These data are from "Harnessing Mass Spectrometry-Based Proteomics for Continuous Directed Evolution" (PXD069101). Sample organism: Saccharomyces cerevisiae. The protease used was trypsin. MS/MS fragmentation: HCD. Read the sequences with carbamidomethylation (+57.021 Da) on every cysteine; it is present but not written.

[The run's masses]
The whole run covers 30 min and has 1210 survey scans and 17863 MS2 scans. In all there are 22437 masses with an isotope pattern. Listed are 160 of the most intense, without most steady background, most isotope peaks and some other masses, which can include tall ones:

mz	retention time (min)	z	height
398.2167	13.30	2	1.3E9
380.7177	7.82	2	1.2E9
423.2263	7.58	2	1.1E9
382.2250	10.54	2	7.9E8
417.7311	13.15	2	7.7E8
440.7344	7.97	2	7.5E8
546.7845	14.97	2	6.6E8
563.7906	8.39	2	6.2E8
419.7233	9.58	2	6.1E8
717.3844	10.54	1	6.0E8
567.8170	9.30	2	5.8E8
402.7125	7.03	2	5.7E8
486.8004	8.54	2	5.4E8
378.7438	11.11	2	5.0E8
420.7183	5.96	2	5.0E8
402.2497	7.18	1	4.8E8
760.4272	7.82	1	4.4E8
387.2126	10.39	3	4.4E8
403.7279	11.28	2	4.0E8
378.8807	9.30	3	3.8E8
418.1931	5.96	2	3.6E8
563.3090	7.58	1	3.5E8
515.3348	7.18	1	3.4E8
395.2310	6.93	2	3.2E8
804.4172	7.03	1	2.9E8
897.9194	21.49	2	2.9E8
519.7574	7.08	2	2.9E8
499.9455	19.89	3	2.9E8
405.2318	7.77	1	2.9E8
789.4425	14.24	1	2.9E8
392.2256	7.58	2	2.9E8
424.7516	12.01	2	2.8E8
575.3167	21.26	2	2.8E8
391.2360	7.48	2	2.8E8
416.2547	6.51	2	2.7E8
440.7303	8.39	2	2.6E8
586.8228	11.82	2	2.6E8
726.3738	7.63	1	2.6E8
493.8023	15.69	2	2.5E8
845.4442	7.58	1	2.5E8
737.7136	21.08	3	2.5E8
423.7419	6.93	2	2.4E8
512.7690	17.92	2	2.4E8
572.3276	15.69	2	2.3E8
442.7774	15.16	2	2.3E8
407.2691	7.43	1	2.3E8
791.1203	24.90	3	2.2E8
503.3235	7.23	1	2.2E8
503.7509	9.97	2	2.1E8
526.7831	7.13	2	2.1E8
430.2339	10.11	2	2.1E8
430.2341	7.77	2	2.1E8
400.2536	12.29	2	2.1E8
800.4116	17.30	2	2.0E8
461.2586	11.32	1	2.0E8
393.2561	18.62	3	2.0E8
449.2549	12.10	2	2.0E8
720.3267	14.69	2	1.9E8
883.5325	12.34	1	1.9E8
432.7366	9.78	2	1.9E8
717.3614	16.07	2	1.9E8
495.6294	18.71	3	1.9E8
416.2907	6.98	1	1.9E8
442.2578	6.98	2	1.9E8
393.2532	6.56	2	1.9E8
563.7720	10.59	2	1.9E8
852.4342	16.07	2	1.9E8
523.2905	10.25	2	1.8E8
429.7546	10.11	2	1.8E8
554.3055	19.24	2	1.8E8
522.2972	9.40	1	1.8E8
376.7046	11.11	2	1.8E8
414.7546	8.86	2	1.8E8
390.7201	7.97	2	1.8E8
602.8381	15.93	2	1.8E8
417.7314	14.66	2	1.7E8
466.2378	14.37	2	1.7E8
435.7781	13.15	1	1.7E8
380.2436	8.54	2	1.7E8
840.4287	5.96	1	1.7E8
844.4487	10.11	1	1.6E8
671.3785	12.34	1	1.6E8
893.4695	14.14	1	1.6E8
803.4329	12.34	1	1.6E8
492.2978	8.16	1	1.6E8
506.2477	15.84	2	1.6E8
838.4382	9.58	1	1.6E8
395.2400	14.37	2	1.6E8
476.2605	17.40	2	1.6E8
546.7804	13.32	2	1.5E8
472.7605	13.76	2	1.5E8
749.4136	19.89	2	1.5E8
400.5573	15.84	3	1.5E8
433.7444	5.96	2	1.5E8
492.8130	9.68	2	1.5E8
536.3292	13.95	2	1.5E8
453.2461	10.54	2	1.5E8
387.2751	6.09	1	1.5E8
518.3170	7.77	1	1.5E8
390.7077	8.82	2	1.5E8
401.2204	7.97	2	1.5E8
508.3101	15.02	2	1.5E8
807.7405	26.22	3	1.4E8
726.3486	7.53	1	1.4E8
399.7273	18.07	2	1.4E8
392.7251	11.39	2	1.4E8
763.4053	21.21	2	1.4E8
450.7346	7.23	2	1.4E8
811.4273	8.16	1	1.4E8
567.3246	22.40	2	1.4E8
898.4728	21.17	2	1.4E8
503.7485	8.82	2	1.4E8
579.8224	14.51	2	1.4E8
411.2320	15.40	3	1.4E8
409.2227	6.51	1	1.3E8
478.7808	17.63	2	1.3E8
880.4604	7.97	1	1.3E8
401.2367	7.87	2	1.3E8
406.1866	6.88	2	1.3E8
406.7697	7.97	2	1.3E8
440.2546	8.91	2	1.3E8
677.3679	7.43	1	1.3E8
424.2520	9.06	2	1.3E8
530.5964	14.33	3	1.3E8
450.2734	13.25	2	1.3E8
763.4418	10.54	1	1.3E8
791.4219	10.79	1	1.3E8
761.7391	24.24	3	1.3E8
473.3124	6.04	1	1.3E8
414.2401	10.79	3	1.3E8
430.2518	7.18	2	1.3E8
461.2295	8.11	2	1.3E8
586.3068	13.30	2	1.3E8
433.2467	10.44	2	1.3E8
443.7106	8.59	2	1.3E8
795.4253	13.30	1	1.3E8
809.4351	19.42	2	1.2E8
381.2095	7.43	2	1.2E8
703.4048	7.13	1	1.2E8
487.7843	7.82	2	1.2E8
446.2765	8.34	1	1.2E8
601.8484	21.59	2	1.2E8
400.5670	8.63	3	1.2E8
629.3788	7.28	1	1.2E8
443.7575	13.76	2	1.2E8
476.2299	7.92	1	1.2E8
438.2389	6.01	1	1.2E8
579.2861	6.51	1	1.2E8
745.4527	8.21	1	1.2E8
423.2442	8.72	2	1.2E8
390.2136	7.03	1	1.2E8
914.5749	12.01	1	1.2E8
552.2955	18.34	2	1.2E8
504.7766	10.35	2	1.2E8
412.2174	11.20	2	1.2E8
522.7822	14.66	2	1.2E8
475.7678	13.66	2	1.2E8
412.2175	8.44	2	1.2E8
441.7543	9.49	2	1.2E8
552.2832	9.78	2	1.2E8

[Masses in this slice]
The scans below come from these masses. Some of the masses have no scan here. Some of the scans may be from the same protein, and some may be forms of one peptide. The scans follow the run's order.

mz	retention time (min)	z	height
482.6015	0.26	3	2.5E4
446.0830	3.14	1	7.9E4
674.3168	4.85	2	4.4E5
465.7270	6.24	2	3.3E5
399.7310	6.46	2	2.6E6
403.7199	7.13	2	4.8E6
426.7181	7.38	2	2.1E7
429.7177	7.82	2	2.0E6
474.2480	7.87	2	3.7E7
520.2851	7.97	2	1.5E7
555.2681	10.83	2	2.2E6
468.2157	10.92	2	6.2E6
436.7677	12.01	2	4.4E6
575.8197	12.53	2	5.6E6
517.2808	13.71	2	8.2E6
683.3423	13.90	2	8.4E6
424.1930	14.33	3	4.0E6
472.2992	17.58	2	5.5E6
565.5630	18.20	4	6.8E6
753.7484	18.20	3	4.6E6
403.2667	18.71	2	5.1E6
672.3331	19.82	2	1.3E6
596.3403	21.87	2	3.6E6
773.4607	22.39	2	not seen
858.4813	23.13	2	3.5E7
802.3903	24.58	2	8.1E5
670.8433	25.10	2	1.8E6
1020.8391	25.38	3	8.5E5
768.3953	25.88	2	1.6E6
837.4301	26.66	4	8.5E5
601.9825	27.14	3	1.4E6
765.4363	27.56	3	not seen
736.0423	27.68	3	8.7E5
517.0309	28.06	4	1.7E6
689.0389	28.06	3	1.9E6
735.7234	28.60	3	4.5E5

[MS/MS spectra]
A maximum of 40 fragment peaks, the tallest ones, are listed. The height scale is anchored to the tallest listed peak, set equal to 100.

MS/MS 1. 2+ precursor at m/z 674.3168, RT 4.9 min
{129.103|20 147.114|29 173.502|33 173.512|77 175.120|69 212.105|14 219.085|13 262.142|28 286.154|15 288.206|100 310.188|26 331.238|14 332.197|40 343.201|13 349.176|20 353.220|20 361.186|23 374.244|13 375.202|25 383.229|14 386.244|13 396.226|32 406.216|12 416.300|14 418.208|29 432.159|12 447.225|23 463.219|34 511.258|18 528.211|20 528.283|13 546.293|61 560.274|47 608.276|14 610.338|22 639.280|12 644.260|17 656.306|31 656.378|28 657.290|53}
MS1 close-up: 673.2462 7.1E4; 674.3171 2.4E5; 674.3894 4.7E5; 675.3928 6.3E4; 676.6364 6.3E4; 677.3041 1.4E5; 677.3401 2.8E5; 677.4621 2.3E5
Peptide: unassigned

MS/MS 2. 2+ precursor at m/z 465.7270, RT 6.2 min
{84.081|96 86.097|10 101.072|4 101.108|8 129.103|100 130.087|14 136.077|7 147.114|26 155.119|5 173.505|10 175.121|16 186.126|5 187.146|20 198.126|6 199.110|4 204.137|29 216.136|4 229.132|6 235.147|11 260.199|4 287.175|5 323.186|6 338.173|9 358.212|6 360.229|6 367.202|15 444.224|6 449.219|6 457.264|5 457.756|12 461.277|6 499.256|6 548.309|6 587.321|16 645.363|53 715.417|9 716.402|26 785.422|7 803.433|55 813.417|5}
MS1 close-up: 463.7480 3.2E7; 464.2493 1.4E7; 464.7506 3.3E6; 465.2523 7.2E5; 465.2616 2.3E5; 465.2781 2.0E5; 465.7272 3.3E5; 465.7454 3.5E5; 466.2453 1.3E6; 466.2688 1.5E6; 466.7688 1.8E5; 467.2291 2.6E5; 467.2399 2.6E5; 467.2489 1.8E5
Peptide: GAGAEAGNQR
How sure: 60%
From: Sugar utilization regulatory protein IMP2 (IMP2', P32351), if the peptide is right
Matched peaks: 175.121 is y1 +R | 101.072 is a2

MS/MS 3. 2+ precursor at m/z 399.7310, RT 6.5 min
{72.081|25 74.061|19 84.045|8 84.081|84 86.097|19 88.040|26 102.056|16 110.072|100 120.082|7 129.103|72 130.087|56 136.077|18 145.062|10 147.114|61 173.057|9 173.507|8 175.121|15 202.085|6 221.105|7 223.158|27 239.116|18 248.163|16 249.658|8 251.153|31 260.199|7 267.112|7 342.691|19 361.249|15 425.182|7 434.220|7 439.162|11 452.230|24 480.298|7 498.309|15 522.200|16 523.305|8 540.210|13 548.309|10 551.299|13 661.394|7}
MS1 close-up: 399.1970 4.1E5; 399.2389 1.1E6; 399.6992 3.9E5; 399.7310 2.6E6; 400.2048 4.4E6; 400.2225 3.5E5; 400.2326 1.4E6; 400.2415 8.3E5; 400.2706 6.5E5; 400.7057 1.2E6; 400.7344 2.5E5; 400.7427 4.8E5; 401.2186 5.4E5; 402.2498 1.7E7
Peptide: HLSNVTK
How sure: 99%
From: Oxaloacetate tautomerase FMP41, mitochondrial (FMP41, P53889)
Matched peaks: 147.114 is y1 +K | 248.163 is y2 +T | 548.309 is y5 +SNV | 661.394 is y6 +L | 251.153 is b2 +HL | 452.230 is b4 +SN | 551.299 is b5 +V | 129.103 is y1-H2O | 130.087 is y1-NH3 | 434.220 is b4-H2O | 223.158 is a2 | 523.305 is a5 | 202.085 is int(SN) | 72.081 is imm. V | 74.061 is imm. T | 84.081 is imm. K-NH3 | 86.097 is imm. L/I | 110.072 is imm. H

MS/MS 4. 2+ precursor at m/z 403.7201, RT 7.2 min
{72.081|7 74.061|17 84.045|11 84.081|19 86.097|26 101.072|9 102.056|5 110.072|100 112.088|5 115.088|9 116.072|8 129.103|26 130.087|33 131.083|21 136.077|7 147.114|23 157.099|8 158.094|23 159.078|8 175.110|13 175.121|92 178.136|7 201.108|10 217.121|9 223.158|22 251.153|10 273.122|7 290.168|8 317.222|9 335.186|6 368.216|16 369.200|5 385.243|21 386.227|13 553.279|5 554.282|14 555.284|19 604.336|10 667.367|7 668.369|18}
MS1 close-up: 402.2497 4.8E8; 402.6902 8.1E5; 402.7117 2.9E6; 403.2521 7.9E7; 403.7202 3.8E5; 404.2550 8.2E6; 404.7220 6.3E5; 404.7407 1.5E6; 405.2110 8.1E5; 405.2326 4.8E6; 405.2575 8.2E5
Peptide: TTQESIK
How sure: 35%
Other candidates: TTTVGEAK [15%]
Matched peaks (top candidate): 147.114 is y1 +K | 604.336 is y5 | 129.103 is y1-H2O | 130.087 is y1-NH3 | 74.061 is a1 | 175.110 is a2 | 84.045 is imm. E-H2O | 84.081 is imm. K-NH3 | 86.097 is imm. L/I | 101.072 is imm. Q | 102.056 is imm. E

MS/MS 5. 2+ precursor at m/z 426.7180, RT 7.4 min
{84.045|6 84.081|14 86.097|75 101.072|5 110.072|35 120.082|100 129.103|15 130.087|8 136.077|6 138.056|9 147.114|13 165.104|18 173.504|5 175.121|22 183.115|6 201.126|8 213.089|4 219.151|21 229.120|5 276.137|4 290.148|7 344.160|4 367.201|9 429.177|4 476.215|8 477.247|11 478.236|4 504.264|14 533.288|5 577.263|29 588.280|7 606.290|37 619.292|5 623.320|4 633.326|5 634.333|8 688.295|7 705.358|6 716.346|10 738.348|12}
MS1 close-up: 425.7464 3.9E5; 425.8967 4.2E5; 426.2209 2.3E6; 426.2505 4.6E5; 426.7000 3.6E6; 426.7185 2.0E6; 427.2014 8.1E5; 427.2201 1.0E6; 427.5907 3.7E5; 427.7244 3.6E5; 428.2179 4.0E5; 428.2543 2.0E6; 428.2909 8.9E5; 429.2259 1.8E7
Peptide: FVESNTR
How sure: 99%
From: Suppressor protein STM1 (STM1, P39015)
Matched peaks: 175.121 is y1 +R | 477.247 is y4 +SNT | 606.290 is y5 +E | 705.358 is y6 +V | 577.263 is b5 | 588.280 is y5-H2O | 219.151 is a2 | 201.126 is int(VE-CO) | 229.120 is int(VE) | 84.045 is imm. E-H2O | 120.082 is imm. F

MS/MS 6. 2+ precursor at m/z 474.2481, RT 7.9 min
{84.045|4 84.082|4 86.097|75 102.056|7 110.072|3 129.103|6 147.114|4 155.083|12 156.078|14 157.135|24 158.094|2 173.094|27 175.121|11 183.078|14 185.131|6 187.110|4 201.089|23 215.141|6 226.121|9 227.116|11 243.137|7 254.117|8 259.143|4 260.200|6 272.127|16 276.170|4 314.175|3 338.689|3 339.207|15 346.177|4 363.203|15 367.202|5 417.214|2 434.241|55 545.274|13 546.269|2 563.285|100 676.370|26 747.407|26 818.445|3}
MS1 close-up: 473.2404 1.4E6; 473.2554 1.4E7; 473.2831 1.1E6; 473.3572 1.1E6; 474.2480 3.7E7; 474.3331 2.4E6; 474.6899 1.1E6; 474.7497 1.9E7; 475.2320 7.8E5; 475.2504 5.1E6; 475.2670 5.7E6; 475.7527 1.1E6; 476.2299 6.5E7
Peptide: no confident match

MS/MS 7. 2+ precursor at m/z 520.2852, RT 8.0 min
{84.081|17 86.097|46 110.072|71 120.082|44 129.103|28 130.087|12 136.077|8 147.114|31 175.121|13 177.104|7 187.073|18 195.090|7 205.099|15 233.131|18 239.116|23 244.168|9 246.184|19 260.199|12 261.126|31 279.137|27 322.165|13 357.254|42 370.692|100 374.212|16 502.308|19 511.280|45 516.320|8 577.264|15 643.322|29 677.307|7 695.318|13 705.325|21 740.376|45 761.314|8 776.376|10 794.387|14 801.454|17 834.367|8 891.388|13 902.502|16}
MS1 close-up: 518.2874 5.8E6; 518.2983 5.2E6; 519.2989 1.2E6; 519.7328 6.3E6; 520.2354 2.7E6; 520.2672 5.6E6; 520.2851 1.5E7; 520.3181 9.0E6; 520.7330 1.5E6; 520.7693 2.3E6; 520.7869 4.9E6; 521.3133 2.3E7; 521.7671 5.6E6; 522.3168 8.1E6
Peptide: HTGIDNGVVK
How sure: 99%
From: Fructose-bisphosphate aldolase (FBA1, P14540)
Matched peaks: 147.114 is y1 +K | 246.184 is y2 +V | 516.320 is y5 +NGV | 801.454 is y8 +GID | 902.502 is y9 +T | 239.116 is b2 +HT | 695.318 is b7 | 794.387 is b8 +V | 129.103 is y1-H2O | 130.087 is y1-NH3 | 677.307 is b7-H2O | 776.376 is b8-H2O | 511.280 is parent-H2O++ | 84.081 is imm. K-NH3 | 86.097 is imm. L/I | 110.072 is imm. H

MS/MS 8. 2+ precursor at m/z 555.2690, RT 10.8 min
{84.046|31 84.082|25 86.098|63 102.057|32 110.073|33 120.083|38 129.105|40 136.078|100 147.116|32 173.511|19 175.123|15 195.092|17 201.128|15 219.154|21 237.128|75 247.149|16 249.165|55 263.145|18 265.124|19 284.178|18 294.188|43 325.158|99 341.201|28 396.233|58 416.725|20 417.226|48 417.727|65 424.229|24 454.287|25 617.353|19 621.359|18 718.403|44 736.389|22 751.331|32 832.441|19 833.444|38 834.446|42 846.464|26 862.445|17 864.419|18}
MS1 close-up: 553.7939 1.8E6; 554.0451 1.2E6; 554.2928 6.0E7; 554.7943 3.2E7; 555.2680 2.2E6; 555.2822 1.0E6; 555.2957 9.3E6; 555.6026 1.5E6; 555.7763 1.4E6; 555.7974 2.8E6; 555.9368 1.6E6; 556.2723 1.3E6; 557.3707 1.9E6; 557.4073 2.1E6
Peptide: unknown

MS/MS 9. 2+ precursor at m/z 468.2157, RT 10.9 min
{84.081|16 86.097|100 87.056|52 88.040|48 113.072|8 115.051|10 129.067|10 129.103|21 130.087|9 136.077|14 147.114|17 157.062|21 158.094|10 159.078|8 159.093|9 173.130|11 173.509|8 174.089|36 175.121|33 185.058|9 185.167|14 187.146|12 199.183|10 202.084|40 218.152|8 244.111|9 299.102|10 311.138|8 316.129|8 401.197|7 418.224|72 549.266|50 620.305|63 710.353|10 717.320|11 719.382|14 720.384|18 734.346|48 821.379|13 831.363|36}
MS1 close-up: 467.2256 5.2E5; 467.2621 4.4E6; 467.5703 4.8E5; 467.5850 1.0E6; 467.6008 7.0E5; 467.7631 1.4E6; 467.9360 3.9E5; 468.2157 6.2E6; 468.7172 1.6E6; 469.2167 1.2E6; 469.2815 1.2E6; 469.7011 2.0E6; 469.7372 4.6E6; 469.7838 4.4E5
Peptide: NSNAMGWR
How sure: 99%
From: Long-chain-fatty-acid--CoA ligase 1 (FAA1, P30624)
Matched peaks: 175.121 is y1 +R | 418.224 is y3 +GW | 549.266 is y4 +M | 620.305 is y5 +A | 734.346 is y6 +N | 821.379 is y7 +S | 202.084 is b2 +NS | 316.129 is b3 +N | 158.094 is y1-NH3 | 401.197 is y3-NH3 | 717.320 is y6-NH3 | 185.058 is b2-NH3 | 299.102 is b3-NH3 | 87.056 is a1 | 174.089 is a2 | 244.111 is int(GW) | 159.093 is imm. W

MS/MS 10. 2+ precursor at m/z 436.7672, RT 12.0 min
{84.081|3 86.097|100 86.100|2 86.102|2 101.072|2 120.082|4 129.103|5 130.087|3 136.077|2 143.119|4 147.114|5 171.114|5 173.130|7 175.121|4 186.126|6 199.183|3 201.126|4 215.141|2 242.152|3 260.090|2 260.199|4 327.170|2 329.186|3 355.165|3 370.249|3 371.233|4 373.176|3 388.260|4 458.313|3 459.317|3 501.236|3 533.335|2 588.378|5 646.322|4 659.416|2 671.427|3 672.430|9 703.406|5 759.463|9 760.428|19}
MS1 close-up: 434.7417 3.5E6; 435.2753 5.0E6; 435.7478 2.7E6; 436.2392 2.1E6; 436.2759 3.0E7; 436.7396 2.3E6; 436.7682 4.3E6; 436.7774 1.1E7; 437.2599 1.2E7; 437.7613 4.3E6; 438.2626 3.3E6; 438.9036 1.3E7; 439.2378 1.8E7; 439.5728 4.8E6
Peptide: NVALQSLK
How sure: 95%
From: Probable pseudouridine-5'-phosphatase YKL033W-A (YKL033W-A, Q86ZR7)
Matched peaks: 147.114 is y1 +K | 260.199 is y2 +L | 588.378 is y5 +LQS | 659.416 is y6 +A | 129.103 is y1-H2O | 130.087 is y1-NH3 | 371.233 is y7-NH3++ | 186.126 is a2 | 143.119 is int(VA-CO) | 171.114 is int(VA) | 173.130 is int(SL-CO) | 201.126 is int(SL) | 242.152 is int(LQ) | 84.081 is imm. K-NH3 | 86.097 is imm. L/I | 101.072 is imm. Q

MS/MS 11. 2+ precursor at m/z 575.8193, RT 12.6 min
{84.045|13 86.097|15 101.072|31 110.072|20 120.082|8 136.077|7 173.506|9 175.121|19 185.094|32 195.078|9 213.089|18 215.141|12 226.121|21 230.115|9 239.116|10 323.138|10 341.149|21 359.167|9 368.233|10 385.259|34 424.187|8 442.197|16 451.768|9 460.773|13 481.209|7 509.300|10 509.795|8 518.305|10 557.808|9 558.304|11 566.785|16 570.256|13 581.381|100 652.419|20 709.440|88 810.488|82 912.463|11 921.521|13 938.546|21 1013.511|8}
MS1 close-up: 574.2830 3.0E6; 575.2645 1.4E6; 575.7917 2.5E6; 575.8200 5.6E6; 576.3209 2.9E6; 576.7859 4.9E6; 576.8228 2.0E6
Peptide: DPQTGAPVPLR
How sure: 99%
From: Acetyl-CoA carboxylase (ACC1, Q00955)
Matched peaks: 175.121 is y1 +R | 385.259 is y3 +PL | 581.381 is y5 +PV | 652.419 is y6 +A | 709.440 is y7 +G | 810.488 is y8 +T | 938.546 is y9 +Q | 518.305 is y10++ +P | 213.089 is b2 +DP | 341.149 is b3 +Q | 442.197 is b4 +T | 570.256 is b6 +GA | 368.233 is y3-NH3 | 921.521 is y9-NH3 | 460.773 is y9-H2O++ | 509.300 is y10-H2O++ | 509.795 is y10-NH3++ | 195.078 is b2-H2O | 323.138 is b3-H2O | 424.187 is b4-H2O | 481.209 is b5-H2O | 185.094 is a2 | 226.121 is int(PQ) | 230.115 is int(QT) | 84.045 is imm. Q-NH3 | 86.097 is imm. L/I | 101.072 is imm. Q

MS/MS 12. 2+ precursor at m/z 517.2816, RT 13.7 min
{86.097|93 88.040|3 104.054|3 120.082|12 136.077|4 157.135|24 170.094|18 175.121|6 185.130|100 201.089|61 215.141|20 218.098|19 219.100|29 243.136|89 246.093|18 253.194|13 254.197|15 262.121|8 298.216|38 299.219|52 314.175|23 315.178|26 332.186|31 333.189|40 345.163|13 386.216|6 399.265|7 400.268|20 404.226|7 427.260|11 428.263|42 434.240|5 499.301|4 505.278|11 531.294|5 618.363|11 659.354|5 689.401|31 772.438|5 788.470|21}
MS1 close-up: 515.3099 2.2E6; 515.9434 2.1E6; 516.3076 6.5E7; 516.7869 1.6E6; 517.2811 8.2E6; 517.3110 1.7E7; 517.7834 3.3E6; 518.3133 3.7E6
Peptide: NMVALATSAR
How sure: 99%
From: Homoserine O-acetyltransferase (MET2, P08465)
Matched peaks: 175.121 is y1 +R | 333.189 is y3 +SA | 434.240 is y4 +T | 505.278 is y5 +A | 618.363 is y6 +L | 689.401 is y7 +A | 788.470 is y8 +V | 246.093 is b2 +NM | 345.163 is b3 +V | 315.178 is y3-H2O | 218.098 is a2 | 86.097 is imm. L/I | 104.054 is imm. M

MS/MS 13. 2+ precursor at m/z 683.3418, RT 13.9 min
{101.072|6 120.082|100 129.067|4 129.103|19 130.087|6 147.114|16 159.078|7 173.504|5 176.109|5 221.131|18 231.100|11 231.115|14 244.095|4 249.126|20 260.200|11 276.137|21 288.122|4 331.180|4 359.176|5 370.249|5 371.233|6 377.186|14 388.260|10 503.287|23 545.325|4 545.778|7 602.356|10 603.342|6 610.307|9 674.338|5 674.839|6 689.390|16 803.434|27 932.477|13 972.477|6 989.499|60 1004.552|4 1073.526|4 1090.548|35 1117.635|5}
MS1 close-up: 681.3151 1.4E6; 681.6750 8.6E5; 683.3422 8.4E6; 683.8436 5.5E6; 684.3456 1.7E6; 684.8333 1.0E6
Peptide: GAFTGENSVDQIK
How sure: 99%
From: Triosephosphate isomerase (TPI1, P00942)
Matched peaks: 147.114 is y1 +K | 260.200 is y2 +I | 388.260 is y3 +Q | 503.287 is y4 +D | 602.356 is y5 +V | 689.390 is y6 +S | 803.434 is y7 +N | 932.477 is y8 +E | 989.499 is y9 +G | 1090.548 is y10 +T | 545.778 is y10++ | 129.067 is b2 +GA | 276.137 is b3 +F | 377.186 is b4 +T | 129.103 is y1-H2O | 130.087 is y1-NH3 | 370.249 is y3-H2O | 371.233 is y3-NH3 | 972.477 is y9-NH3 | 1073.526 is y10-NH3 | 610.307 is y11-H2O++ | 359.176 is b4-H2O | 101.072 is a2 | 674.338 is parent-H2O++ | 159.078 is int(TG) | 221.131 is int(FT-CO) | 231.115 is int(FT-H2O) | 244.095 is int(EN) | 249.126 is int(FT) | 288.122 is int(TGE) | 120.082 is imm. F | 674.839 is parent-H2O++ isotope

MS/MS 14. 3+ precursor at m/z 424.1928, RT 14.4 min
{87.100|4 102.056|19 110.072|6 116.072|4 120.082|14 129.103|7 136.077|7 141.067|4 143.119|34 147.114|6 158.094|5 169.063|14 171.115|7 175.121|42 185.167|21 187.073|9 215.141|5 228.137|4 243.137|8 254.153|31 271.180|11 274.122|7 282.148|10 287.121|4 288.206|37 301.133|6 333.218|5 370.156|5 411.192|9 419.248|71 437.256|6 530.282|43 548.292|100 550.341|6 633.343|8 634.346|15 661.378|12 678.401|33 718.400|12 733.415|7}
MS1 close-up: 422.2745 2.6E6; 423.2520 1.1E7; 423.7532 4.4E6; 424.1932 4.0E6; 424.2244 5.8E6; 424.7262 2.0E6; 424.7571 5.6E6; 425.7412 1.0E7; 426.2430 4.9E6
Peptide: EHGEPLFSSHM
How sure: 30%
From: Fructose-bisphosphate aldolase (FBA1, P14540), if the peptide is right
Matched peaks: 287.121 is y2 +HM | 102.056 is a1 | 110.072 is imm. H | 120.082 is imm. F

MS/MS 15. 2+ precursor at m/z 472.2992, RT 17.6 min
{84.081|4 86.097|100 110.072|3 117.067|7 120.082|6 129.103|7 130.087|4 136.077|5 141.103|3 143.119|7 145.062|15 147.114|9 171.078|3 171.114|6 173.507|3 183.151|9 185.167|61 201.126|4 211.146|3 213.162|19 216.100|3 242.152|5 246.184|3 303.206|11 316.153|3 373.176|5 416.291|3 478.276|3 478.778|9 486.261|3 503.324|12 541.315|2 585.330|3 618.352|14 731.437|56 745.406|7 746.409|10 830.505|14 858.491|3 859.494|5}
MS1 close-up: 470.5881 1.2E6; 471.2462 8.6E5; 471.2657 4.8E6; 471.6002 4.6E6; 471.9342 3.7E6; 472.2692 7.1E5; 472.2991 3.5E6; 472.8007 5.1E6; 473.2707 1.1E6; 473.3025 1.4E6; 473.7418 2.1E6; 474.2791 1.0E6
Peptide: IVLDSLGVK
How sure: 99%
From: Homoserine O-acetyltransferase (MET2, P08465)
Matched peaks: 147.114 is y1 +K | 246.184 is y2 +V | 303.206 is y3 +G | 416.291 is y4 +L | 503.324 is y5 +S | 618.352 is y6 +D | 731.437 is y7 +L | 830.505 is y8 +V | 213.162 is b2 +IV | 129.103 is y1-H2O | 130.087 is y1-NH3 | 185.167 is a2 | 143.119 is int(LG-CO) | 171.114 is int(LG) | 201.126 is int(SL) | 316.153 is int(LDS) | 373.176 is int(DSLG) | 84.081 is imm. K-NH3 | 86.097 is imm. L/I
Probably co-isolated: SGAGLAPLGFSHGLK [z=3] - 145.062 is b2 | 216.100 is b3 | 541.315 is y5 | 745.406 is y7 | 858.491 is y8

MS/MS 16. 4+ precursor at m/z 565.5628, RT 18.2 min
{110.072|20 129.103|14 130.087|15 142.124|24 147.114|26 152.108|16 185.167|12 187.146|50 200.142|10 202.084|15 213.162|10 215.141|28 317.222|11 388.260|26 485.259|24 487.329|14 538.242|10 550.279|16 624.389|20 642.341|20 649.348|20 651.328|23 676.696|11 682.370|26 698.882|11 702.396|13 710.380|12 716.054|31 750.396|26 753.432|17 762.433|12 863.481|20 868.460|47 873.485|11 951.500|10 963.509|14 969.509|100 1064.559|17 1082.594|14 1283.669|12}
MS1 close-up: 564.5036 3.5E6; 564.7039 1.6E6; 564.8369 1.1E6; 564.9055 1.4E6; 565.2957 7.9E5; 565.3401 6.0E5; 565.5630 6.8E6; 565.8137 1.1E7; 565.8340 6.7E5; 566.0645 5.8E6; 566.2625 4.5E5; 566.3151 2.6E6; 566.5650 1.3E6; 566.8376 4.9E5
Peptide: LTGNQHLVISNITDEHVAGIK
How sure: 99%
From: Sulfite reductase [NADPH] subunit beta (MET5, P47169)
Matched peaks: 147.114 is y1 +K | 317.222 is y3 +GI | 388.260 is y4 +A | 487.329 is y5 +V | 624.389 is y6 +H | 753.432 is y7 +E | 868.460 is y8 +D | 969.509 is y9 +T | 485.259 is y9++ | 1082.594 is y10 +I | 1283.669 is y12 +SN | 642.341 is y12++ | 698.882 is y13++ +I | 873.485 is y16++ +HLV | 682.370 is y19+++ +GNQ | 716.054 is y20+++ +T | 215.141 is b2 +LT | 651.328 is b6 | 863.481 is b8 +LV | 129.103 is y1-H2O | 130.087 is y1-NH3 | 951.500 is y9-H2O | 187.146 is a2 | 185.167 is int(LV-CO) | 202.084 is int(SN) | 213.162 is int(LV) | 110.072 is imm. H

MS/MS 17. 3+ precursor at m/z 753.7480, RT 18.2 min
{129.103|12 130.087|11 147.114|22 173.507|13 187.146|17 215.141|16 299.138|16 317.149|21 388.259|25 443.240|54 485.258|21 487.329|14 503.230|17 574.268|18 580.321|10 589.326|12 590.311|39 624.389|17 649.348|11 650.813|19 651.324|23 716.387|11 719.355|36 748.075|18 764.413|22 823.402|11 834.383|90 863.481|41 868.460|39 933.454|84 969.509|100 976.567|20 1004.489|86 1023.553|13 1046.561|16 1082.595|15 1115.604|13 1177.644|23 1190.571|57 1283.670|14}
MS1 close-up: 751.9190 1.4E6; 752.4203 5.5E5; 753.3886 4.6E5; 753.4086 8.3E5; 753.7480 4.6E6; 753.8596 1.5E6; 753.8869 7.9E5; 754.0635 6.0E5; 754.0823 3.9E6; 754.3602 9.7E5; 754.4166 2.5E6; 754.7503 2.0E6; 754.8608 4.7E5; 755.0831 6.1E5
Same neutral mass as scan 16, at another charge and at about the same time. Recurring here: that scan's y4, y5, y6, y8, y9, y9++, y10 and y12.
Peptide: LTGNQHLVISNITDEHVAGIK
How sure: 99%
From: Sulfite reductase [NADPH] subunit beta (MET5, P47169)
Matched peaks: 147.114 is y1 +K | 388.259 is y4 +AGI | 487.329 is y5 +V | 624.389 is y6 +H | 868.460 is y8 +DE | 969.509 is y9 +T | 485.258 is y9++ | 1082.595 is y10 +I | 1283.670 is y12 +SN | 215.141 is b2 +LT | 651.324 is b6 | 764.413 is b7 +L | 863.481 is b8 +V | 976.567 is b9 +I | 1177.644 is b11 +SN | 589.326 is b11++ | 129.103 is y1-H2O | 130.087 is y1-NH3 | 590.311 is y11-NH3++ | 580.321 is b11-H2O++ | 187.146 is a2 | 748.075 is parent-NH3+++
Probably co-isolated: TSQWAVDEFPNGR [z=2] - 317.149 is b3 | 443.240 is y4 | 503.230 is b4 | 574.268 is b5 | 719.355 is y6 | 834.383 is y7 | 933.454 is y8 | 1004.489 is y9 | 1190.571 is y10

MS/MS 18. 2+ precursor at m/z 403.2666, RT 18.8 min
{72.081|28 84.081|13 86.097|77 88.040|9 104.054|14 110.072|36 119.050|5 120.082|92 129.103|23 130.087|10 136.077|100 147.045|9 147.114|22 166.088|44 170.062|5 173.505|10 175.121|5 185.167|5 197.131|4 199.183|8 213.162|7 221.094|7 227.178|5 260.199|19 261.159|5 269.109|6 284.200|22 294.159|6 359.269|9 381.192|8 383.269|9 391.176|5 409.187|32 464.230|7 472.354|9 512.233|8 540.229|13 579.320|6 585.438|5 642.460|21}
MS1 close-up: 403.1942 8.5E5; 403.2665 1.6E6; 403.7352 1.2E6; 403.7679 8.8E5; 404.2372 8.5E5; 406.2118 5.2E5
Peptide: YGILVLK
How sure: 95%
From: T-complex protein 1 subunit theta (CCT8, P47079) (or a close relative)
Matched peaks: 147.114 is y1 +K | 260.199 is y2 +L | 359.269 is y3 +V | 472.354 is y4 +L | 585.438 is y5 +I | 642.460 is y6 +G | 221.094 is b2 +YG | 129.103 is y1-H2O | 130.087 is y1-NH3 | 185.167 is int(LV-CO) | 199.183 is int(IL-CO) | 213.162 is int(LV) | 227.178 is int(IL) | 284.200 is int(GIL) | 383.269 is int(GILV) | 72.081 is imm. V | 84.081 is imm. K-NH3 | 86.097 is imm. L/I | 136.077 is imm. Y

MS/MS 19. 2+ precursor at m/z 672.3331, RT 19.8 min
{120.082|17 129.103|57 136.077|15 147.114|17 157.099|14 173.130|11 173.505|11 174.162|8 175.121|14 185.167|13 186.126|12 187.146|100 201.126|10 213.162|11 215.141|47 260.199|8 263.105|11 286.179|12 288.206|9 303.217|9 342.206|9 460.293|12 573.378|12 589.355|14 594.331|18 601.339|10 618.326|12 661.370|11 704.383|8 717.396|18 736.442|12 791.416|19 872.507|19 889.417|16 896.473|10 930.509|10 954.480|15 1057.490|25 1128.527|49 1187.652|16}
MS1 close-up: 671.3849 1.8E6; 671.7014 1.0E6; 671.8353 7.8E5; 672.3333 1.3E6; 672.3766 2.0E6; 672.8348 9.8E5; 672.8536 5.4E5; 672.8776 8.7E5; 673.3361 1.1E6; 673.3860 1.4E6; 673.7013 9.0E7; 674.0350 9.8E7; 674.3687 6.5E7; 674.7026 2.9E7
Peptide: FDANCYIAITR
How sure: 90%
From: Homoserine O-acetyltransferase (MET2, P08465)
Matched peaks: 175.121 is y1 +R | 460.293 is y4 +AIT | 573.378 is y5 +I | 736.442 is y6 +Y | 896.473 is y7 +C | 263.105 is b2 +FD | 120.082 is imm. F | 136.077 is imm. Y

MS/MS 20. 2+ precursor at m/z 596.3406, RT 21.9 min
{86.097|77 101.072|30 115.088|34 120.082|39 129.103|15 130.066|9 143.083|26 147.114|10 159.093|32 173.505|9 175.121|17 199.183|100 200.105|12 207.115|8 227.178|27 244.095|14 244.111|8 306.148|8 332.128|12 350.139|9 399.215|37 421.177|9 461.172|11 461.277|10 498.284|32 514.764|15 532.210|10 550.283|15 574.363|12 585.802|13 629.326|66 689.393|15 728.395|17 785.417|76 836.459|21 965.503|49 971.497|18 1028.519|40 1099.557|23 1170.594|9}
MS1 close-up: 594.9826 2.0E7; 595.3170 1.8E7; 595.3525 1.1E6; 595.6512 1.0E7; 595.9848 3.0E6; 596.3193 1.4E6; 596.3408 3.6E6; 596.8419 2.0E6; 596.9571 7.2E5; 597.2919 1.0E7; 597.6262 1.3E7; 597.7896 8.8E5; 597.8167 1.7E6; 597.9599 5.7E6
Peptide: LIEFDLNTVK
How sure: 99%
From: Protein arginine N-methyltransferase 1 (HMT1, P38074)
Matched peaks: 147.114 is y1 +K | 461.277 is y4 +NTV | 574.363 is y5 +L | 689.393 is y6 +D | 836.459 is y7 +F | 965.503 is y8 +E | 227.178 is b2 +LI | 129.103 is y1-H2O | 199.183 is a2 | 86.097 is imm. L/I | 120.082 is imm. F

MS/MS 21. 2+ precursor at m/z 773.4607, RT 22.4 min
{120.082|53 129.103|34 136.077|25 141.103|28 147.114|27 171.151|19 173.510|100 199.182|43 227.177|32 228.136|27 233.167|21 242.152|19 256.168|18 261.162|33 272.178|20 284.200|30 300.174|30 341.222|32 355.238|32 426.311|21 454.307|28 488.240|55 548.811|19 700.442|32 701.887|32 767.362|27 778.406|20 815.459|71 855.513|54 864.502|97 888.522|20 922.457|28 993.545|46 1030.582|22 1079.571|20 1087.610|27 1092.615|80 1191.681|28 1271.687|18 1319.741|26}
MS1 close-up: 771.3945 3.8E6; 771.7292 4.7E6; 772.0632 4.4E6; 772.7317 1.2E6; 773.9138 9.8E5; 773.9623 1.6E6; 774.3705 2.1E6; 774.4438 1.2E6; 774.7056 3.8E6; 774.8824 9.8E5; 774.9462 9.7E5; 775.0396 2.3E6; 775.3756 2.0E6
Peptide: LLGAVVEPLADIAHK
How sure: 99%
From: Acetyl-CoA carboxylase (ACC1, Q00955)
Matched peaks: 147.114 is y1 +K | 864.502 is y8 | 993.545 is y9 +E | 1092.615 is y10 +V | 1191.681 is y11 +V | 1319.741 is y13 +GA | 227.177 is b2 +LL | 284.200 is b3 +G | 355.238 is b4 +A | 454.307 is b5 +V | 129.103 is y1-H2O | 199.182 is a2 | 426.311 is a5 | 228.136 is int(GAV) | 242.152 is int(LGA) | 341.222 is int(LGAV)

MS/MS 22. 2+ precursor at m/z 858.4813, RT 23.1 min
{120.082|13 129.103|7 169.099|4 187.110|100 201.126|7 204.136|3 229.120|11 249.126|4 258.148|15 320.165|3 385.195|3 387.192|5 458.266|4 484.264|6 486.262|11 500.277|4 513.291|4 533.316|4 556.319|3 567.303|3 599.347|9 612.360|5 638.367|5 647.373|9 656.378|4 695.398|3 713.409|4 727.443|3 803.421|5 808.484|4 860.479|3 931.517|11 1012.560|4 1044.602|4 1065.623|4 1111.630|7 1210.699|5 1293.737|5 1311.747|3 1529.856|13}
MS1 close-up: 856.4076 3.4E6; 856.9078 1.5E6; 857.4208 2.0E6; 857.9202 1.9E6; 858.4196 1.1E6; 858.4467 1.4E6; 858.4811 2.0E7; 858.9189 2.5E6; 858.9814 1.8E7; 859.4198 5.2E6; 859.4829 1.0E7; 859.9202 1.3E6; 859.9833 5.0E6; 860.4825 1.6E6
Peptide: unassigned

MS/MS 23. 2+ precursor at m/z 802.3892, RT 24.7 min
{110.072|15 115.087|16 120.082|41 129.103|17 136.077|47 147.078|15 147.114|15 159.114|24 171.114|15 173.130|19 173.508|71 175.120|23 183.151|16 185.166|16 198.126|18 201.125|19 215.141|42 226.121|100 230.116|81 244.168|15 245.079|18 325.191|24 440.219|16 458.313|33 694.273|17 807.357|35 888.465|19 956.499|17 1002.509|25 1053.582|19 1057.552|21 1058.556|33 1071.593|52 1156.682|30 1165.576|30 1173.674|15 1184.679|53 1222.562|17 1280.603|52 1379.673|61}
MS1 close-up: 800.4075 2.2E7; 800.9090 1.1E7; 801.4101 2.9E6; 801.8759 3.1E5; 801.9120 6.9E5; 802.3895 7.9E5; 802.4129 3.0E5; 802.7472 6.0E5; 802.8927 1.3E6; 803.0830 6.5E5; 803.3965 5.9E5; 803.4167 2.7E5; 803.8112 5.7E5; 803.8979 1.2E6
Peptide: YDFHMLPSGLVNPN
How sure: 45%
From: Adenylosuccinate synthetase (ADE12, P80210), if the peptide is right
Matched peaks: 230.116 is y2 +PN | 694.273 is b5 | 807.357 is b6 +L | 110.072 is imm. H | 120.082 is imm. F | 136.077 is imm. Y

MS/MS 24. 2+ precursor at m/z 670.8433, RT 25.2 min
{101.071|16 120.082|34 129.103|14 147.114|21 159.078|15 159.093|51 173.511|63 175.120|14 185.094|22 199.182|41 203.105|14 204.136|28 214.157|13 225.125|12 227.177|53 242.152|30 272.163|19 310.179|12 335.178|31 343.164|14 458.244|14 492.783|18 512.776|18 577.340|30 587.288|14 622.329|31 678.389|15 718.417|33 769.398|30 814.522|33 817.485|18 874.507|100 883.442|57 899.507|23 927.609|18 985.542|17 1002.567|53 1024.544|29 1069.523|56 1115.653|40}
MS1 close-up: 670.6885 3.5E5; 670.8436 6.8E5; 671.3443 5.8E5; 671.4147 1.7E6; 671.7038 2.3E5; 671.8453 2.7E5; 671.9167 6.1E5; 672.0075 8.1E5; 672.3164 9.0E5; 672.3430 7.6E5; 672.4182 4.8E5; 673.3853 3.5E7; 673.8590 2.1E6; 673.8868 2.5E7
Peptide: TGIWNFSTVMGK
How sure: 99%
From: Transaminated amino acid decarboxylase (ARO10, Q06408)
Matched peaks: 147.114 is y1 +K | 204.136 is y2 +G | 335.178 is y3 +M | 622.329 is y6 +STV | 769.398 is y7 +F | 883.442 is y8 +N | 1069.523 is y9 +W | 159.078 is b2 +TG | 272.163 is b3 +I | 458.244 is b4 +W | 129.103 is y1-H2O | 120.082 is imm. F | 159.093 is imm. W

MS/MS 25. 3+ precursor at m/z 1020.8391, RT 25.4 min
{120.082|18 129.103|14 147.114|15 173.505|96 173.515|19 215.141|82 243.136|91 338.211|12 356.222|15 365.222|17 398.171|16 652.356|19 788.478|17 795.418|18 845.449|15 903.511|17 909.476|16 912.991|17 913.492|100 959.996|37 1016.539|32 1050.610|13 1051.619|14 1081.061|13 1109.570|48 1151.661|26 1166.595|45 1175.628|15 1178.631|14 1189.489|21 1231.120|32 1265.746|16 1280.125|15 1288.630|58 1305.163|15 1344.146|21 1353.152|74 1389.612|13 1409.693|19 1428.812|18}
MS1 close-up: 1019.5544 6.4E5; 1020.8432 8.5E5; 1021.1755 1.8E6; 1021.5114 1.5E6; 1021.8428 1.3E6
Peptide: ELIEDENGELTEVEREPGANAIGMVAFK
How sure: 99%
From: Acetyl-CoA carboxylase (ACC1, Q00955)
Matched peaks: 147.114 is y1 +K | 365.222 is y3 +AF | 652.356 is y6 +GMV | 1175.628 is y12 | 795.418 is y15++ +ERE | 909.476 is y17++ +EV | 959.996 is y18++ +T | 1016.539 is y19++ +L | 1081.061 is y20++ +E | 1109.570 is y21++ +G | 1166.595 is y22++ +N | 1231.120 is y23++ +E | 1288.630 is y24++ +D | 1353.152 is y25++ +E | 1409.693 is y26++ +I | 243.136 is b2 +EL | 356.222 is b3 +I | 129.103 is y1-H2O | 1280.125 is y24-NH3++ | 1344.146 is y25-H2O++ | 338.211 is b3-H2O | 215.141 is a2 | 120.082 is imm. F

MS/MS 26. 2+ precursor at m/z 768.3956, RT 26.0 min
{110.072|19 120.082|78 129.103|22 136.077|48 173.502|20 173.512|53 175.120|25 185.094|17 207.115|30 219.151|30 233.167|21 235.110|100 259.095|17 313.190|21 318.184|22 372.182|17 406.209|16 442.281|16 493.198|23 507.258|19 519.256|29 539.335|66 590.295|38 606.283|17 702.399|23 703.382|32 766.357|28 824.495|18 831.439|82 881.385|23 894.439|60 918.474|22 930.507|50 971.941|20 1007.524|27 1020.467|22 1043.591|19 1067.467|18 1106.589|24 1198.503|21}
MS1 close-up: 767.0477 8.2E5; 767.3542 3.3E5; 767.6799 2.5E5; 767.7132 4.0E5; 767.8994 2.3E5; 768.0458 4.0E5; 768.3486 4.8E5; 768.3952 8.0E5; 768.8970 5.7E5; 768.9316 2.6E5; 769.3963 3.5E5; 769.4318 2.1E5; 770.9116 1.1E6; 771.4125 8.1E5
Peptide: SFEELVQLASQER
How sure: 99%
From: Twinfilin-1 (TWF1, P53250)
Matched peaks: 175.120 is y1 +R | 519.256 is y4 +SQE | 590.295 is y5 +A | 703.382 is y6 +L | 831.439 is y7 +Q | 930.507 is y8 +V | 1043.591 is y9 +L | 235.110 is b2 +SF | 493.198 is b4 +EE | 606.283 is b5 +L | 207.115 is a2 | 259.095 is int(EE) | 313.190 is int(QLA) | 372.182 is int(EEL) | 120.082 is imm. F

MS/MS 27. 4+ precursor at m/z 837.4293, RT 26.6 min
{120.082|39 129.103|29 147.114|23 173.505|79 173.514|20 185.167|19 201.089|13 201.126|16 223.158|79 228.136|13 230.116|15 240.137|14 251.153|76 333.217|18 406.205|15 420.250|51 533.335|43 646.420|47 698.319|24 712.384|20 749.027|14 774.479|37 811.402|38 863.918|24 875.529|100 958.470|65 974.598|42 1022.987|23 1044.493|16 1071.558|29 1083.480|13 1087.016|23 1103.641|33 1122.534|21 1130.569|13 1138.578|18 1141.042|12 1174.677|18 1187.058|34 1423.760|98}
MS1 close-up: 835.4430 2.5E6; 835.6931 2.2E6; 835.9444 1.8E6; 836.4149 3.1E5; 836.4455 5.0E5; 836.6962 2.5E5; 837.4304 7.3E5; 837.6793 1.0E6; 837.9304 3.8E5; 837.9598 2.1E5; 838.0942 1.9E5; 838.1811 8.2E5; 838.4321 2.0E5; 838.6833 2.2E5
Peptide: KEPDNNLFLGESNEKAEEQAEVTQLISSVK
How sure: 99%
From: Sulfite reductase [NADPH] subunit beta (MET5, P47169)
Matched peaks: 147.114 is y1 +K | 333.217 is y3 +SV | 420.250 is y4 +S | 533.335 is y5 +I | 646.420 is y6 +L | 774.479 is y7 +Q | 875.529 is y8 +T | 974.598 is y9 +V | 1103.641 is y10 +E | 1174.677 is y11 +A | 1138.578 is y21++ | 698.319 is b6 | 811.402 is b7 +L | 406.205 is b7++ | 958.470 is b8 +F | 1071.558 is b9 +L | 1022.987 is b18++ | 1087.016 is b19++ +Q | 1122.534 is b20++ +A | 1187.058 is b21++ +E | 129.103 is y1-H2O | 240.137 is b2-H2O | 201.089 is int(AE) | 201.126 is int(VT) | 228.136 is int(NL) | 230.116 is int(TQ) | 120.082 is imm. F

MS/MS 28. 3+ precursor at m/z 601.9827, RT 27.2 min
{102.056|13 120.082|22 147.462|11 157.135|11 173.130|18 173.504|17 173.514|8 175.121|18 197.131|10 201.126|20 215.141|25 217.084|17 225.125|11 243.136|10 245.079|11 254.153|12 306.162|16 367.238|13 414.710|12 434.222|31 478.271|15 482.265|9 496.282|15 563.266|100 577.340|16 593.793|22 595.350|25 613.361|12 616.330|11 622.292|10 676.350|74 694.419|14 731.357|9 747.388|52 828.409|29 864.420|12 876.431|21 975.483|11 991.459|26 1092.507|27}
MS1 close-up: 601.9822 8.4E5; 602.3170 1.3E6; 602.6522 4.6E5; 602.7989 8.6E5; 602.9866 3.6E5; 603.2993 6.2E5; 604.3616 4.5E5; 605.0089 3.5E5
Peptide: ELGLTVVTDEAIEQMR
How sure: 99%
From: Adenylosuccinate lyase (ADE13, Q05911)
Matched peaks: 175.121 is y1 +R | 306.162 is y2 +M | 434.222 is y3 +Q | 563.266 is y4 +E | 676.350 is y5 +I | 747.388 is y6 +A | 876.431 is y7 +E | 991.459 is y8 +D | 1092.507 is y9 +T | 243.136 is b2 +EL | 613.361 is b6 | 225.125 is b2-H2O | 496.282 is b5-H2O | 595.350 is b6-H2O | 694.419 is b7-H2O | 102.056 is a1 | 215.141 is a2 | 173.130 is int(TV-CO) | 201.126 is int(TV) | 217.084 is int(TD) | 245.079 is int(DE)

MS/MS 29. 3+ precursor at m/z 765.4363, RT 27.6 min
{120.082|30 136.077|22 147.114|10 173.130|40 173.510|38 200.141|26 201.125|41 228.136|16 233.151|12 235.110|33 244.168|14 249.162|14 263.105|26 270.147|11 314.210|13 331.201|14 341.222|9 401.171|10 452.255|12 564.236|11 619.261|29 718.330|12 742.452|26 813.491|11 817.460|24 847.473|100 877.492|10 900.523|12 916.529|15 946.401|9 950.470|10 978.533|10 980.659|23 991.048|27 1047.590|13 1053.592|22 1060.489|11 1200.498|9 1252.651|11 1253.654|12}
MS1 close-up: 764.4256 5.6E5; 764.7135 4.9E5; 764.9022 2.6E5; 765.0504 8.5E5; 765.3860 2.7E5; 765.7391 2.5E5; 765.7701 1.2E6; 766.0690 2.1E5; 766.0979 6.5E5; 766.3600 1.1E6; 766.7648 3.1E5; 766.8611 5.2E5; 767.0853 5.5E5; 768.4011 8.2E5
Peptide: SLLSSIPESTLLHVGTIQVSGR
How sure: 90%
From: Biotin--protein ligase (BPL1, P48445)
Matched peaks: 817.460 is y8 | 916.529 is y9 +V | 1053.592 is y10 +H | 847.473 is y16++ | 991.048 is y19++ +SSI | 1047.590 is y20++ +L | 201.125 is b2 +SL | 314.210 is b3 +L | 173.130 is a2 | 341.222 is int(IQV)

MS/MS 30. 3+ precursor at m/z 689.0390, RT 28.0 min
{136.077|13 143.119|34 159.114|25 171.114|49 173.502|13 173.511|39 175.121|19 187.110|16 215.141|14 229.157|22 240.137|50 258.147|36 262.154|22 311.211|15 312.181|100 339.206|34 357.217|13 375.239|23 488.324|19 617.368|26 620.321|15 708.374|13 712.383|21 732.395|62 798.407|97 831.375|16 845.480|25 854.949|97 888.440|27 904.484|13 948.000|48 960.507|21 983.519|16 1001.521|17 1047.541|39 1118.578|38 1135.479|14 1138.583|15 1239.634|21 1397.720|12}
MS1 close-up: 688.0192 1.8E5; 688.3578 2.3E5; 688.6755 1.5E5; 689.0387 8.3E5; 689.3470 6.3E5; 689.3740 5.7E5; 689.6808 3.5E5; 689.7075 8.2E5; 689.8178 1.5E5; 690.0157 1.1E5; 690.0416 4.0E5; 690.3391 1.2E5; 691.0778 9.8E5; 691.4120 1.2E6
Peptide: VASVIGDAITHINTVFDHR
How sure: 99%
From: Trehalose synthase complex regulatory subunit TSL1 (TSL1, P38427)
Matched peaks: 175.121 is y1 +R | 312.181 is y2 +H | 888.440 is y7 | 1001.521 is y8 +I | 1138.583 is y9 +H | 1239.634 is y10 +T | 620.321 is y10++ | 712.383 is y12++ +AI | 798.407 is y14++ +GD | 854.949 is y15++ +I | 904.484 is y16++ +V | 948.000 is y17++ +S | 983.519 is y18++ +A | 171.114 is b2 +VA | 258.147 is b3 +S | 357.217 is b4 +V | 240.137 is b3-H2O | 339.206 is b4-H2O | 143.119 is a2 | 159.114 is int(SV-CO) | 187.110 is int(SV) | 215.141 is int(IT)

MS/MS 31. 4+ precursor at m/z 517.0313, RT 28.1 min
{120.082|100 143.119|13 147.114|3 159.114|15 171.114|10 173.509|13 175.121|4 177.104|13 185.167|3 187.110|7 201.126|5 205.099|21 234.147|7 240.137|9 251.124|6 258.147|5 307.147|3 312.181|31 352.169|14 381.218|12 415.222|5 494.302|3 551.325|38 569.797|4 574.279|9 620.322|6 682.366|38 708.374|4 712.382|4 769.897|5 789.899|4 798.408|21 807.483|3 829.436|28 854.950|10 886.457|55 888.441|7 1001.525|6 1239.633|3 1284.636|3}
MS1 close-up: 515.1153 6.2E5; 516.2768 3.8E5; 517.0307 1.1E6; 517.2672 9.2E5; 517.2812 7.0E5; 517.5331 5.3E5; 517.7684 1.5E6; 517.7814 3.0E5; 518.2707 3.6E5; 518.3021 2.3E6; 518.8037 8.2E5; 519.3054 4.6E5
The same neutral mass as scan 30, at another charge and at about the same time. The peaks in common include that scan's y2, y7, y8, y10, y10++, y12++, y14++ and y15++.
Peptide: VASVIGDAITHINTVFDHR
How sure: 99%
From: Trehalose synthase complex regulatory subunit TSL1 (TSL1, P38427)
Matched peaks: 175.121 is y1 +R | 312.181 is y2 +H | 574.279 is y4 +FD | 888.441 is y7 +NTV | 1001.525 is y8 +I | 569.797 is y9++ +H | 1239.633 is y10 +T | 620.322 is y10++ | 712.382 is y12++ +AI | 769.897 is y13++ +D | 798.408 is y14++ +G | 854.950 is y15++ +I | 171.114 is b2 +VA | 258.147 is b3 +S | 789.899 is y14-NH3++ | 240.137 is b3-H2O | 143.119 is a2 | 159.114 is int(SV-CO) | 187.110 is int(SV) | 201.126 is int(TV) | 120.082 is imm. F

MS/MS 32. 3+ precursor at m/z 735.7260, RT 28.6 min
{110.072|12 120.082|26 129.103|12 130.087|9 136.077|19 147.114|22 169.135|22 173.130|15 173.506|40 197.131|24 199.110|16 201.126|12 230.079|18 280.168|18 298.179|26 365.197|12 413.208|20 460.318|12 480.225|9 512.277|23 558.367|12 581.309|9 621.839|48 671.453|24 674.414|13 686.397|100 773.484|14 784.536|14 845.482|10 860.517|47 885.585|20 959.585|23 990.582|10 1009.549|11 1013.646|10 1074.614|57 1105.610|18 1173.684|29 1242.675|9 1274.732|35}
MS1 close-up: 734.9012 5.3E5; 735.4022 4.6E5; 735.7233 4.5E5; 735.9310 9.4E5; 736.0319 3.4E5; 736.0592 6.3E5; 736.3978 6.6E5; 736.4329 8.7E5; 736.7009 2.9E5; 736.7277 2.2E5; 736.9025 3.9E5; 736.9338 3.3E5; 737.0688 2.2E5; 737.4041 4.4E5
Peptide: DNSPVTTGDYAAQTIIINAIK
How sure: 90%
From: 3'(2'),5'-bisphosphate nucleotidase (MET22, P32179)
Matched peaks: 147.114 is y1 +K | 558.367 is y5 | 671.453 is y6 +I | 784.536 is y7 +I | 885.585 is y8 +T | 1013.646 is y9 +Q | 230.079 is b2 +DN | 129.103 is y1-H2O | 130.087 is y1-NH3 | 136.077 is imm. Y

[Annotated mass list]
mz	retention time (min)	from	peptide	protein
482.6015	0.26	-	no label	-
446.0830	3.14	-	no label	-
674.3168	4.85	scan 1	no label	-
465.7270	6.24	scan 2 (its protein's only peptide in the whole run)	GAGAEAGNQR (uncertain)	IMP2', if the peptide is right (rests on one peptide)
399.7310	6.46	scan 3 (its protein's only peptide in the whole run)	HLSNVTK	FMP41 (rests on one peptide)
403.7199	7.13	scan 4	TTQESIK (only a guess)	-
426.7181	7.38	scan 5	FVESNTR	STM1
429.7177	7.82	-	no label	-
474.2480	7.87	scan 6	no label	-
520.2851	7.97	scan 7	HTGIDNGVVK	FBA1
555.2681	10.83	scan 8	no label	-
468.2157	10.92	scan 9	NSNAMGWR	FAA1
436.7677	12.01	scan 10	NVALQSLK	YKL033W-A
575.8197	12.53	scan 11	DPQTGAPVPLR	ACC1
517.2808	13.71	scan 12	NMVALATSAR	MET2
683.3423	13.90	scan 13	GAFTGENSVDQIK	TPI1
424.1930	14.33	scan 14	EHGEPLFSSHM (only a guess)	FBA1, if the peptide is right
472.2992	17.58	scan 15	IVLDSLGVK	MET2
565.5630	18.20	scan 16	LTGNQHLVISNITDEHVAGIK	MET5
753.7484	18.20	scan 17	LTGNQHLVISNITDEHVAGIK	MET5
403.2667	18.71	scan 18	YGILVLK	CCT8 (or a close relative)
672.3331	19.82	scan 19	FDANCYIAITR	MET2
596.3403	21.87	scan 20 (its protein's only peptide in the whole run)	LIEFDLNTVK	HMT1 (rests on one peptide)
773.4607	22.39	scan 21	LLGAVVEPLADIAHK	ACC1
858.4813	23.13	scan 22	no label	-
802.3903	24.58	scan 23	YDFHMLPSGLVNPN (only a guess)	ADE12, if the peptide is right
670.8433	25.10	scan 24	TGIWNFSTVMGK	ARO10
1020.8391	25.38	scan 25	ELIEDENGELTEVEREPGANAIGMVAFK	ACC1
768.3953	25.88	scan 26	SFEELVQLASQER	TWF1
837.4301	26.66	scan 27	KEPDNNLFLGESNEKAEEQAEVTQLISSVK	MET5
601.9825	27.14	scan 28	ELGLTVVTDEAIEQMR	ADE13
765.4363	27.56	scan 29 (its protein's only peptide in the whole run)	SLLSSIPESTLLHVGTIQVSGR	BPL1 (rests on one peptide)
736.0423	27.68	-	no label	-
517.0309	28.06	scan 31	VASVIGDAITHINTVFDHR	TSL1
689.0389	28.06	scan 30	VASVIGDAITHINTVFDHR	TSL1
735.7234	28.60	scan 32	DNSPVTTGDYAAQTIIINAIK	MET22

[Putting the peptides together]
- Scans 11, 21 and 25: 3 peptides of Acetyl-CoA carboxylase (ACC1, Q00955). These scans cover residues 899-913, 1431-1441 and 1541-1568 of its 2233 residues.
- Scans 12, 15 and 19: 3 peptides of Homoserine O-acetyltransferase (MET2, P08465). These scans cover residues 145-153, 182-191 and 357-367 of its 486 residues.
- Scans 16, 17 and 27: 2 peptides of Sulfite reductase [NADPH] subunit beta (MET5, P47169). These scans cover residues 312-341 and 1257-1277 of its 1442 residues.